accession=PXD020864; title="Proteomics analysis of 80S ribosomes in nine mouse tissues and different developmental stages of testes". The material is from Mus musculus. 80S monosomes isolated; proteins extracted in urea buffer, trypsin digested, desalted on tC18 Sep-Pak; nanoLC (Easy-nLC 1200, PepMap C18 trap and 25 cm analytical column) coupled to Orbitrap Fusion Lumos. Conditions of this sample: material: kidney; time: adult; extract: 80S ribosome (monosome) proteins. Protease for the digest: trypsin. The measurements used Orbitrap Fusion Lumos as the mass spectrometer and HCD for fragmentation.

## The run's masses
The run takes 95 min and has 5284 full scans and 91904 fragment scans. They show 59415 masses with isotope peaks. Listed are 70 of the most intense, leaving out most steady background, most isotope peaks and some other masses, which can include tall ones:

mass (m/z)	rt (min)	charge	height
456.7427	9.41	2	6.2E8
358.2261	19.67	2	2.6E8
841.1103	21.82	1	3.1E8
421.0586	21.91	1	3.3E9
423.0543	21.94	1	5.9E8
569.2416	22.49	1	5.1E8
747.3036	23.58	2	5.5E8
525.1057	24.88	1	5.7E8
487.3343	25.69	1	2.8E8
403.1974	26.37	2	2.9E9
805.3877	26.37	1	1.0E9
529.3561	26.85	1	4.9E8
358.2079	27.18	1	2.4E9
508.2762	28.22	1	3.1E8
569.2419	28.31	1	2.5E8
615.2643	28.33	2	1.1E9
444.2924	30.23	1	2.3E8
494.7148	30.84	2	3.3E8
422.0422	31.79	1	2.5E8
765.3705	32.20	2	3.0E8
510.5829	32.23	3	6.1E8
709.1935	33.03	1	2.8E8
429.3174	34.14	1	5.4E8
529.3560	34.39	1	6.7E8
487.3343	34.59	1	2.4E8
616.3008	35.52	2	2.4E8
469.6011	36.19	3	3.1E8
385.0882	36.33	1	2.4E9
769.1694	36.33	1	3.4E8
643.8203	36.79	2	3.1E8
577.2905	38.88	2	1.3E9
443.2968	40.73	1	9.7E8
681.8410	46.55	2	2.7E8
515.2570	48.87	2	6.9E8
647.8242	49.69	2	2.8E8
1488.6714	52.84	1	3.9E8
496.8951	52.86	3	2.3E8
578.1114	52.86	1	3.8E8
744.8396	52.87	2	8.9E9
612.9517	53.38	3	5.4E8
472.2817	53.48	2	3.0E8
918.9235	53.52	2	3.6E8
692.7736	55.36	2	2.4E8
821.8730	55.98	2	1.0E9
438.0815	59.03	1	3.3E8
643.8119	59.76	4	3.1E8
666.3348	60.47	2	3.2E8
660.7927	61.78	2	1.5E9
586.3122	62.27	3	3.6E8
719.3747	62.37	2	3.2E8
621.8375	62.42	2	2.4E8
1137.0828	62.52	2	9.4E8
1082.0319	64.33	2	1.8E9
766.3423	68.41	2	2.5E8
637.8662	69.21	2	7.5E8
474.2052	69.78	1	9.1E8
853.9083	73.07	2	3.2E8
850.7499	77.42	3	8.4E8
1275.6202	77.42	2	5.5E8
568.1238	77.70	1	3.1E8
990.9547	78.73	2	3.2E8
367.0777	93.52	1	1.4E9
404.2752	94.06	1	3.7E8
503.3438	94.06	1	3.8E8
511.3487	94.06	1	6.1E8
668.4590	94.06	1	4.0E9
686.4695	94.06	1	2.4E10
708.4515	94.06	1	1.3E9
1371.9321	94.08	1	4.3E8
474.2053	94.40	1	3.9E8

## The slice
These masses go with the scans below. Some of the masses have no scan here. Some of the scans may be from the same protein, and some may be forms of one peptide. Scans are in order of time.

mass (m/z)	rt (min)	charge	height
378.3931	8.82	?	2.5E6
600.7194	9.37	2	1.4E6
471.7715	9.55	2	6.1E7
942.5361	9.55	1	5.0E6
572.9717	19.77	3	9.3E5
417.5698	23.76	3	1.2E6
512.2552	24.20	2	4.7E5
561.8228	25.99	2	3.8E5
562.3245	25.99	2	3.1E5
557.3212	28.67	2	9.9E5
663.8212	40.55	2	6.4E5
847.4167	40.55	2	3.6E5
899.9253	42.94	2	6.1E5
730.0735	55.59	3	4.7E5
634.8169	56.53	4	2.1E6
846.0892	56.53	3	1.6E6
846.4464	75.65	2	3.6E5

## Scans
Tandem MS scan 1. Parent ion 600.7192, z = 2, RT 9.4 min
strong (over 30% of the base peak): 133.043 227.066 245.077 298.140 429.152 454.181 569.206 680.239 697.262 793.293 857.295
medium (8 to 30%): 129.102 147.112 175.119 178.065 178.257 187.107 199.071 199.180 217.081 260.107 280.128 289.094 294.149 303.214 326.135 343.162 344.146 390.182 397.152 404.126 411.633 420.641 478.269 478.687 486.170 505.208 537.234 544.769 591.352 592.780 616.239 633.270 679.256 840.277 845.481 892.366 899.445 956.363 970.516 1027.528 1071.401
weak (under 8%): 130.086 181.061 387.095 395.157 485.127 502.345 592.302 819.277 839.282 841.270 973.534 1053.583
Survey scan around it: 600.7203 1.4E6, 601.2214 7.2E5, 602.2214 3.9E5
ID: EDVC[+57.0215]QDC[+57.0215]M[+15.9949]K, 0.99
Source protein: Prosaposin (Psap, Q61207)
Fragment annotation: 129.102 (y1-H2O); 130.086 (y1-NH3); 133.043 (immonium C(cam)); 147.112 (y1); 217.081 (a2); 227.066 (b2-H2O); 245.077 (b2); 260.107 (int VC[+57.0215]); 294.149 (y2); 326.135 (b3-H2O); 344.146 (b3); 390.182 (y3-CH4SO); 397.152 (y6-CH4SO++); 404.126 (int C[+57.0215]QD); 420.641 (y6-NH3++); 429.152 (y6++); 454.181 (y3); 478.687 (y7++); 486.170 (b4-H2O); 505.208 (y4-CH4SO); 569.206 (y4); 633.270 (y5-CH4SO); 679.256 (y5-H2O); 680.239 (y5-NH3); 697.262 (y5); 793.293 (y6-CH4SO); 839.282 (y6-H2O); 840.277 (y6-NH3); 857.295 (y6); 892.366 (y7-CH4SO); 956.363 (y7); 1071.401 (y8)

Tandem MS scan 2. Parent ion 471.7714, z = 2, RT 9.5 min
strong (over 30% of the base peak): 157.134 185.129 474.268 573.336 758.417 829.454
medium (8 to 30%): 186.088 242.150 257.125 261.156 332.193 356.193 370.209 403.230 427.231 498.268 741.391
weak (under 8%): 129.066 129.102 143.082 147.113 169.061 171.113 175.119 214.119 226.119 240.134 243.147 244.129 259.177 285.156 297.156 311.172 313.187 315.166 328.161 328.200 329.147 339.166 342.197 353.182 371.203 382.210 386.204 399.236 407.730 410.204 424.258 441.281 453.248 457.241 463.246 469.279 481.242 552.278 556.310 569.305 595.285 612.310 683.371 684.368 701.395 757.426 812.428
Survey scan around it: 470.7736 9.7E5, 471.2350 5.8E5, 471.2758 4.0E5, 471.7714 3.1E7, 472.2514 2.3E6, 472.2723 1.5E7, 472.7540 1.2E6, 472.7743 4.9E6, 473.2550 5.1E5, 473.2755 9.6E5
ID: IAGQVAAANK, 0.99
Source protein: Small ribosomal subunit protein eS19 (Rps19, Q9CZX8)
Fragment annotation: 129.066 (int AG); 129.102 (y1-H2O); 143.082 (int AA); 147.113 (y1); 157.134 (a2); 171.113 (int VA); 185.129 (b2); 186.088 (int GQ); 214.119 (int AAA); 242.150 (b3); 243.147 (y2-H2O); 244.129 (y2-NH3); 257.125 (int AGQ); 261.156 (y2); 285.156 (int GQV); 313.187 (int VAAA); 315.166 (y3-NH3); 328.161 (int AAAN); 332.193 (y3); 353.182 (b4-NH3); 356.193 (int AGQV); 370.209 (b4); 371.203 (y8-NH3++); 386.204 (y4-NH3); 403.230 (y4); 441.281 (a5); 457.241 (y5-NH3); 469.279 (b5); 474.268 (y5); 556.310 (y6-NH3); 573.336 (y6); 684.368 (y7-NH3); 701.395 (y7); 741.391 (y8-NH3); 758.417 (y8); 812.428 (y9-NH3); 829.454 (y9)

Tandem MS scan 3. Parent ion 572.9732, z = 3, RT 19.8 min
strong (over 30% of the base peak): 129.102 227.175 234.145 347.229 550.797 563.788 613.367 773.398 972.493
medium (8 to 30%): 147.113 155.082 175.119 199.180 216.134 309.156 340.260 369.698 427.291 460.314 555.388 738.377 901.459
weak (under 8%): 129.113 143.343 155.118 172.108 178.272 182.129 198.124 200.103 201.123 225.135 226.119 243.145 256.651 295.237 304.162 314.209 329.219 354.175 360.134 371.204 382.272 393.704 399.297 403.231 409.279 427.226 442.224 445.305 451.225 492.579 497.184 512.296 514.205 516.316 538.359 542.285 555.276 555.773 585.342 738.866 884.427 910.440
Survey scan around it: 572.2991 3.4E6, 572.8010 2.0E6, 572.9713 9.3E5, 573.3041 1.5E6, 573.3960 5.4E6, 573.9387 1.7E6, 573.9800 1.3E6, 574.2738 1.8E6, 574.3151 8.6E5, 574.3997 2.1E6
ID: LKHVESIGDPEHISR, 0.90
Source protein: Alpha-2-macroglobulin receptor-associated protein (Lrpap1, P55302)
Fragment annotation: 129.113 (immonium R); 175.119 (y1); 256.651 (y4++); 369.698 (y6++); 492.579 (y13+++); 512.296 (y4); 555.773 (y10++); 738.377 (y6); 910.440 (y8)

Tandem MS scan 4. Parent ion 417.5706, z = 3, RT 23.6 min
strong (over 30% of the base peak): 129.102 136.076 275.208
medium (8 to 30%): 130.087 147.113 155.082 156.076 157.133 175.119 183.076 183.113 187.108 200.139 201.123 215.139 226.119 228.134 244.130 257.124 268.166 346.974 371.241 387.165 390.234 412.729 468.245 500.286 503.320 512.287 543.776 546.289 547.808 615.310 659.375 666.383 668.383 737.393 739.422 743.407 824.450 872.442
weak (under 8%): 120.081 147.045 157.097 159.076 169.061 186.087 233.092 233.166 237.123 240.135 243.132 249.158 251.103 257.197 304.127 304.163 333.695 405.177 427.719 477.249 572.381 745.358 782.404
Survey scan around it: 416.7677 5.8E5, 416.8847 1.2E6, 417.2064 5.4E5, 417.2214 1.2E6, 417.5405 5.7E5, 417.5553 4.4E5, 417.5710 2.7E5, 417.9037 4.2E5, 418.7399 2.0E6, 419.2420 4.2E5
ID: [+43.0058]-IAGQVAAANKKH, 0.25
Source protein: Small ribosomal subunit protein eS19 (Rps19, Q9CZX8), if the peptide is right
Fragment annotation: 129.102 (a1); 156.076 (y1); 157.097 (b1); 200.139 (a2); 228.134 (b2); 512.287 (b5); 547.808 (y11++); 668.383 (y6); 739.422 (y7)

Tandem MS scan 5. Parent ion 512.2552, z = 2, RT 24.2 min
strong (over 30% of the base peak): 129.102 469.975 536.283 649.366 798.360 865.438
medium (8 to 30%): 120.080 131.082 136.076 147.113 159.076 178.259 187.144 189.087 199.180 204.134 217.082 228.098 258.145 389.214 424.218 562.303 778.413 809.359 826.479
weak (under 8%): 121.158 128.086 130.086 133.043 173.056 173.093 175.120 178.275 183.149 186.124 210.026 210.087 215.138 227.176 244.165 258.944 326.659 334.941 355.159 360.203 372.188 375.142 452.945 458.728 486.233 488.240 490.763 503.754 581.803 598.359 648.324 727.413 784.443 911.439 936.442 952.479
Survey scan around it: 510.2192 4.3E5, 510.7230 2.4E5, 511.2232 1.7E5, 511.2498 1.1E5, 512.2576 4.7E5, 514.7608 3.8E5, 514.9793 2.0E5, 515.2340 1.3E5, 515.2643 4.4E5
ID: ASSELFNQK, 0.90
Source protein: Hydroxymethylglutaryl-CoA synthase, cytoplasmic (Hmgcs1, Q8JZK9)
Fragment annotation: 120.080 (immonium F); 129.102 (y1-H2O); 130.086 (y1-NH3); 131.082 (a2); 147.113 (y1); 159.076 (b2); 228.098 (b3-H2O); 258.145 (y2-NH3); 372.188 (y3-NH3); 389.214 (y3); 424.218 (y7-H2O++); 488.240 (b5); 536.283 (y4); 649.366 (y5); 778.413 (y6); 865.438 (y7); 952.479 (y8)

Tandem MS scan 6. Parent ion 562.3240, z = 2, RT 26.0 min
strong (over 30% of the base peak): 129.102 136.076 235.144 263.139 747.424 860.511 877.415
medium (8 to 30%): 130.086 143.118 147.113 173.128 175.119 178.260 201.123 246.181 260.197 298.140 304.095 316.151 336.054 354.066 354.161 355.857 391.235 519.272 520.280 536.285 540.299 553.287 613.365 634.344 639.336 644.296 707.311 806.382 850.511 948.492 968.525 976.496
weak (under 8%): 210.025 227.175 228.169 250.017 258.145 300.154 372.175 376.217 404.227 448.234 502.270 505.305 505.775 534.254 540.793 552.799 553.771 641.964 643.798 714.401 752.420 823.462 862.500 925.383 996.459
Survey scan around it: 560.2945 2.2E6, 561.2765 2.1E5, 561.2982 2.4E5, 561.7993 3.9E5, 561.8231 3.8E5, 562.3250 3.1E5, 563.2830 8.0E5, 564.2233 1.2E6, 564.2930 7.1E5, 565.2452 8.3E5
ID: YVLLEEKTK picked at isotope +1, 0.99
Source protein: Alpha-2-macroglobulin receptor-associated protein (Lrpap1, P55302)
Fragment annotation: 129.102 (y1-H2O); 130.086 (y1-NH3); 136.076 (immonium Y); 147.113 (y1); 235.144 (a2); 263.139 (b2); 372.175 (int LEE); 376.217 (b3); 505.305 (y4); 634.344 (y5); 747.424 (y6); 860.511 (y7)

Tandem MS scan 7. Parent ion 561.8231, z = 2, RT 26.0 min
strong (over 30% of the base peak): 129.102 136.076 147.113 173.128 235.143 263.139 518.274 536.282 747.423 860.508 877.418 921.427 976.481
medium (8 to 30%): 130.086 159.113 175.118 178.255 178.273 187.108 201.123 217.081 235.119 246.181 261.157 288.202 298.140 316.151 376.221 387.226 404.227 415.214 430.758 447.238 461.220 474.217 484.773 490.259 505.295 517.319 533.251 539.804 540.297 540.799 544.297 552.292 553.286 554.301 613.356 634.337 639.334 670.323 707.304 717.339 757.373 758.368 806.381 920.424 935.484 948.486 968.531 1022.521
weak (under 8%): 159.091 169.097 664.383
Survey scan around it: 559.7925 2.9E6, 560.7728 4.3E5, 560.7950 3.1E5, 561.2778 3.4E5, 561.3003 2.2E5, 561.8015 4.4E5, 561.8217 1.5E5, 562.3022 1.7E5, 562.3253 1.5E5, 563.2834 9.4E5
ID: YVLLEEKTK, 0.99
Source protein: Alpha-2-macroglobulin receptor-associated protein (Lrpap1, P55302)
Fragment annotation: 129.102 (y1-H2O); 130.086 (y1-NH3); 136.076 (immonium Y); 147.113 (y1); 235.143 (a2); 263.139 (b2); 376.221 (b3); 430.758 (y7++); 505.295 (y4); 634.337 (y5); 747.423 (y6); 860.508 (y7)

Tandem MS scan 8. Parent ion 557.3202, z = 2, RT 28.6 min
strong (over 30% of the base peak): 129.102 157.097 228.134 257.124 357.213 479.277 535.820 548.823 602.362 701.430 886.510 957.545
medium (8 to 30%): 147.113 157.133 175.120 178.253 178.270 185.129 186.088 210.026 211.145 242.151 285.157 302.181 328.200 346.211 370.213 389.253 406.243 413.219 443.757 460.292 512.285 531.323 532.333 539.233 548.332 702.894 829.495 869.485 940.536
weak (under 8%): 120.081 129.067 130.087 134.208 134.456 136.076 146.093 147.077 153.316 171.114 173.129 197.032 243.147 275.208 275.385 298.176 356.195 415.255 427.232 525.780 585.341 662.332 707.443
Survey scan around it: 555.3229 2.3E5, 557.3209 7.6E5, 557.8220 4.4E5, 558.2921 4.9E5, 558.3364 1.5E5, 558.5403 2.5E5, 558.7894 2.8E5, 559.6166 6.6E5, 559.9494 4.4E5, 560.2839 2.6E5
ID: [+43.0058]-IAGQVAAANKK, 0.90
Source protein: Small ribosomal subunit protein eS19 (Rps19, Q9CZX8)
Fragment annotation: 129.067 (int AG); 129.102 (a1); 130.087 (y1-NH3); 147.113 (y1); 157.097 (b1); 171.114 (int VA); 186.088 (int GQ); 228.134 (b2); 242.151 (int VAA); 243.147 (int NK); 257.124 (int AGQ); 275.208 (y2); 285.157 (b3); 356.195 (int AGQV); 389.253 (y3); 413.219 (b4); 415.255 (y8++); 443.757 (y9++); 460.292 (y4); 479.277 (y10++); 512.285 (b5); 531.323 (y5); 585.341 (y6-NH3); 602.362 (y6); 701.430 (y7); 829.495 (y8); 869.485 (y9-NH3); 886.510 (y9); 940.536 (y10-NH3); 957.545 (y10)

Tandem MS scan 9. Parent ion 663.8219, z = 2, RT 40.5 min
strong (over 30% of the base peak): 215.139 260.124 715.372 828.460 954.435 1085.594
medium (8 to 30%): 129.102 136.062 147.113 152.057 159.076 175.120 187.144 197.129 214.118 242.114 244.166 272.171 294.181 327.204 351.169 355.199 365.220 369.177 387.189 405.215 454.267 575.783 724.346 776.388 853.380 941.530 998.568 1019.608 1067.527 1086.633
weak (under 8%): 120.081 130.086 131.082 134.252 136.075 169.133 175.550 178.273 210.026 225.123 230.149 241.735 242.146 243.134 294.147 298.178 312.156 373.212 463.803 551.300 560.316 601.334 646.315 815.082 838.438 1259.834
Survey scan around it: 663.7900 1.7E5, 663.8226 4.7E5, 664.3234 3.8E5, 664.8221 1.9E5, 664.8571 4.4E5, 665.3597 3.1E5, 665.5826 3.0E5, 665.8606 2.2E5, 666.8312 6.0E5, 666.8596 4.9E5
ID: TGTLTENNMAFK, 0.99
Source protein: Phospholipid-transporting ATPase IH (Atp11a, P98197)
Fragment annotation: 120.081 (immonium F); 129.102 (y1-H2O); 130.086 (y1-NH3); 131.082 (a2); 147.113 (y1); 159.076 (b2); 242.114 (b3-H2O); 260.124 (b3); 294.181 (y2); 355.199 (b4-H2O); 365.220 (y3); 373.212 (b4); 575.783 (y10-H2O++); 724.346 (y6); 853.380 (y7); 954.435 (y8); 1067.527 (y9)
Probably mixed in: EISGIINAQASPK (2+, m/z 664.36): 243.134 (b2); 244.166 (y2); 387.189 (b4); 601.334 (y6); 715.372 (y7); 828.460 (y8); 998.568 (y10); 1085.594 (y11)

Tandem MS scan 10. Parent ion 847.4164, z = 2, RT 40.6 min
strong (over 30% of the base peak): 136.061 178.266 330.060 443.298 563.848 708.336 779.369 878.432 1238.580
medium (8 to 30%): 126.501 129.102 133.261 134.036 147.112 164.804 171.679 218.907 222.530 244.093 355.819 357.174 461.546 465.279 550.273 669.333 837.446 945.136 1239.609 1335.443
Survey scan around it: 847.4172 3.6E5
ID: LGGEVSC[+57.0215]LVAGTKC[+57.0215]DK, 0.90
Source protein: Electron transfer flavoprotein subunit alpha, mitochondrial (Etfa, Q99LC5)
Fragment annotation: 129.102 (y1-H2O); 147.112 (y1); 244.093 (int GGE); 357.174 (b4); 550.273 (y4); 669.333 (y12++); 708.336 (y6); 779.369 (y7); 878.432 (y8); 1238.580 (y11)

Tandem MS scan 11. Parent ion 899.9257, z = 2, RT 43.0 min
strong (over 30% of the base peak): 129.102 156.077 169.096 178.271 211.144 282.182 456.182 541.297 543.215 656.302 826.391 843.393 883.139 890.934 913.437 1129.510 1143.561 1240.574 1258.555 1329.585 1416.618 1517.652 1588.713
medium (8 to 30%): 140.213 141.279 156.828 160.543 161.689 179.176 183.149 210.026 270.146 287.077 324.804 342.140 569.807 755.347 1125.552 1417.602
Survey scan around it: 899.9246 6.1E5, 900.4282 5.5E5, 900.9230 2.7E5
ID: LPATSAESESAVISNGEH, 0.99
Source protein: Hydroxymethylglutaryl-CoA synthase, cytoplasmic (Hmgcs1, Q8JZK9)
Fragment annotation: 156.077 (y1); 169.096 (int PA); 183.149 (a2); 211.144 (b2); 270.146 (int PAT); 282.182 (b3); 342.140 (y3); 456.182 (y4); 541.297 (b6); 543.215 (y5); 656.302 (y6); 826.391 (y8); 843.393 (y17++); 890.934 (prec-H2O++); 913.437 (y9); 1125.552 (b12-H2O); 1129.510 (y11); 1143.561 (b12); 1258.555 (y12); 1329.585 (y13); 1416.618 (y14); 1517.652 (y15); 1588.713 (y16)

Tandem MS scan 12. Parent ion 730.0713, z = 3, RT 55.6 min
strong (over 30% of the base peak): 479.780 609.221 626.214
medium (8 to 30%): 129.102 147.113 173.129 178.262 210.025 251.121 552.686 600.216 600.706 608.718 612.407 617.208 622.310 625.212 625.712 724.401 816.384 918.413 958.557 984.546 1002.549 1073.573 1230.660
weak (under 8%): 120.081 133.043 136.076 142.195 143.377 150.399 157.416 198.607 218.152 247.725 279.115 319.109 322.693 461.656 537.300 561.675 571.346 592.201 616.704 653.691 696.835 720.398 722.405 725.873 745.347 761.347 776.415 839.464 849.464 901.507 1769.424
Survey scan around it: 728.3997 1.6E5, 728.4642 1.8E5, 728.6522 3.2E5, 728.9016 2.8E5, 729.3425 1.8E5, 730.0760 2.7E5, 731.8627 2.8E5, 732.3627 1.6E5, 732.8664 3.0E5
ID: KGSLLIDSSTIDPSVSKELAK, 0.90
Source protein: 3-hydroxyisobutyrate dehydrogenase, mitochondrial (Hibadh, Q99L13)
Fragment annotation: 129.102 (y1-H2O); 147.113 (y1); 218.152 (y2); 479.780 (y9++); 537.300 (y10++); 571.346 (y5-NH3); 612.407 (b6); 724.401 (prec-NH3+++); 901.507 (b9); 958.557 (y9); 984.546 (b10-H2O); 1002.549 (b10); 1073.573 (y10); 1230.660 (b12)

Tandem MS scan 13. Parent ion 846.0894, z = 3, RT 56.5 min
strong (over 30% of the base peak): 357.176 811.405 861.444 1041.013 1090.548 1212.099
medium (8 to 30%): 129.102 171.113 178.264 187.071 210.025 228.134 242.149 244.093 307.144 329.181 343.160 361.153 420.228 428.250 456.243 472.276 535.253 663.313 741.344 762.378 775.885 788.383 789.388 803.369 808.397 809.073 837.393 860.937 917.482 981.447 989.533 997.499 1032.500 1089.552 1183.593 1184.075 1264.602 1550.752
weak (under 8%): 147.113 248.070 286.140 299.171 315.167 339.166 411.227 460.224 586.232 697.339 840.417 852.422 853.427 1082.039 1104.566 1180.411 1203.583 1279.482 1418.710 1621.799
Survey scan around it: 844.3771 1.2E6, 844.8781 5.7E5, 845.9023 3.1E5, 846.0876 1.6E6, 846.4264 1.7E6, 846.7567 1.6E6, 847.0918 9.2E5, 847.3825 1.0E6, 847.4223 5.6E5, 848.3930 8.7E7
Against scan 10, the neutral mass is about 842.43 Da heavier. Shared peaks include that scan's b4 and y1. Shifted by that mass, divided by the ion's charge: scan 10's y6 to 1550.752 (y13 here), y7 to 1621.799 (y14 here), y12++ to 1090.548 (y19++ here).
ID: LGGEVSC[+57.0215]LVAGTKC[+57.0215]DKVVQDLC[+57.0215]K, 0.99
Source protein: Electron transfer flavoprotein subunit alpha, mitochondrial (Etfa, Q99LC5)
Fragment annotation: 129.102 (y1-H2O); 147.113 (y1); 171.113 (b2); 187.071 (int GE); 228.134 (b3); 244.093 (int QD); 248.070 (int SC[+57.0215]); 286.140 (int GEV); 307.144 (y2); 329.181 (a4); 339.166 (b4-H2O); 343.160 (int VQD); 357.176 (b4); 361.153 (int SC[+57.0215]L); 420.228 (y3); 428.250 (a5); 456.243 (b5); 460.224 (int VSC[+57.0215]L); 535.253 (y4); 663.313 (y5); 762.378 (y6); 775.885 (y13++); 789.388 (y21+++); 808.397 (y22+++); 811.405 (y14++); 840.417 (prec-NH3+++); 852.422 (y15-NH3++); 860.937 (y15++); 861.444 (y7); 917.482 (y16++); 989.533 (y8); 997.499 (y17++); 1032.500 (y18-NH3++); 1041.013 (y18++); 1082.039 (y19-NH3++); 1090.548 (y19++); 1104.566 (y9); 1203.583 (y22-NH3++); 1212.099 (y22++); 1264.602 (y10); 1550.752 (y13); 1621.799 (y14)

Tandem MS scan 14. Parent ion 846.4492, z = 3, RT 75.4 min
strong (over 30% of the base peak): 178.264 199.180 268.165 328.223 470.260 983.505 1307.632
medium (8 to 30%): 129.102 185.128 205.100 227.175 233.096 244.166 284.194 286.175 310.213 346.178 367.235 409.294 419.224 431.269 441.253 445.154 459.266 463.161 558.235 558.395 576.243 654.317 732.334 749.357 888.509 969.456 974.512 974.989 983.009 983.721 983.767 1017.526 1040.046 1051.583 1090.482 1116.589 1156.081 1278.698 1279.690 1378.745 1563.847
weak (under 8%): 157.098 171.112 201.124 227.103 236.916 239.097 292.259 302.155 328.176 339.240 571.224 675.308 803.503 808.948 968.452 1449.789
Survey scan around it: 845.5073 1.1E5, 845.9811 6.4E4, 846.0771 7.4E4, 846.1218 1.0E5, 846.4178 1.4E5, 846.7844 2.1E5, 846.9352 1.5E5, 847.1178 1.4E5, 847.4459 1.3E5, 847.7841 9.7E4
ID: IITMLPSSMNAVEVYSGAN[+0.9840]GILKK, 0.85
Source protein: 3-hydroxyisobutyrate dehydrogenase, mitochondrial (Hibadh, Q99L13)
Fragment annotation: 129.102 (y1-H2O); 199.180 (a2); 227.175 (b2); 310.213 (b3-H2O); 328.223 (b3); 346.178 (int ITM); 431.269 (a4); 441.253 (b4-H2O); 459.266 (b4); 558.395 (y5); 888.509 (y9); 974.512 (b9); 974.989 (y19-NH3++); 983.505 (y19++); 1040.046 (y20++); 1051.583 (y10); 1156.081 (y22++); 1279.690 (y12); 1378.745 (y13); 1449.789 (y14); 1563.847 (y15)

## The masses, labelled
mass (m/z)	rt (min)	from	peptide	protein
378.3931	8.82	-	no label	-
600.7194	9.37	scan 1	EDVC[+57.0215]QDC[+57.0215]M[+15.9949]K	Psap
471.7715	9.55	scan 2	IAGQVAAANK	Rps19
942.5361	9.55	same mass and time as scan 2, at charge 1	IAGQVAAANK	Rps19
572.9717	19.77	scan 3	LKHVESIGDPEHISR	Lrpap1
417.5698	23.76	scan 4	[+43.0058]-IAGQVAAANKKH (only a guess)	Rps19, if the peptide is right
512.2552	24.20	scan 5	ASSELFNQK	Hmgcs1
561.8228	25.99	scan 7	YVLLEEKTK	Lrpap1
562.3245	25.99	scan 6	YVLLEEKTK picked at isotope +1	Lrpap1
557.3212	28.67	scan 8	[+43.0058]-IAGQVAAANKK	Rps19
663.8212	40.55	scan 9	TGTLTENNMAFK	Atp11a
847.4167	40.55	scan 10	LGGEVSC[+57.0215]LVAGTKC[+57.0215]DK	Etfa
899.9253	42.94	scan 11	LPATSAESESAVISNGEH	Hmgcs1
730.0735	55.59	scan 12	KGSLLIDSSTIDPSVSKELAK	Hibadh
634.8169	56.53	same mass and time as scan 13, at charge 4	LGGEVSC[+57.0215]LVAGTKC[+57.0215]DKVVQDLC[+57.0215]K	Etfa
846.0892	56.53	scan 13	LGGEVSC[+57.0215]LVAGTKC[+57.0215]DKVVQDLC[+57.0215]K	Etfa
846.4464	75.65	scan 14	IITMLPSSMNAVEVYSGAN[+0.9840]GILKK	Hibadh

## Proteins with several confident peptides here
- Scans 2 and 8: 2 peptides of Small ribosomal subunit protein eS19 (Rps19, Q9CZX8). These scans cover residues 134-144 of its 145 residues. Scan 4 may belong here too.
- Scans 3, 6 and 7: 2 peptides of Alpha-2-macroglobulin receptor-associated protein (Lrpap1, P55302). These scans cover residues 308-322 and 327-335 of its 360 residues.
- Scans 5 and 11: 2 peptides of Hydroxymethylglutaryl-CoA synthase, cytoplasmic (Hmgcs1, Q8JZK9). These scans cover residues 322-330 and 503-520 of its 520 residues.
- Scans 10 and 13: 2 peptides of Electron transfer flavoprotein subunit alpha, mitochondrial (Etfa, Q99LC5). These scans cover residues 47-69 of its 333 residues.
- Scans 12 and 14: 2 peptides of 3-hydroxyisobutyrate dehydrogenase, mitochondrial (Hibadh, Q99L13). These scans cover residues 98-121 and 124-144 of its 335 residues.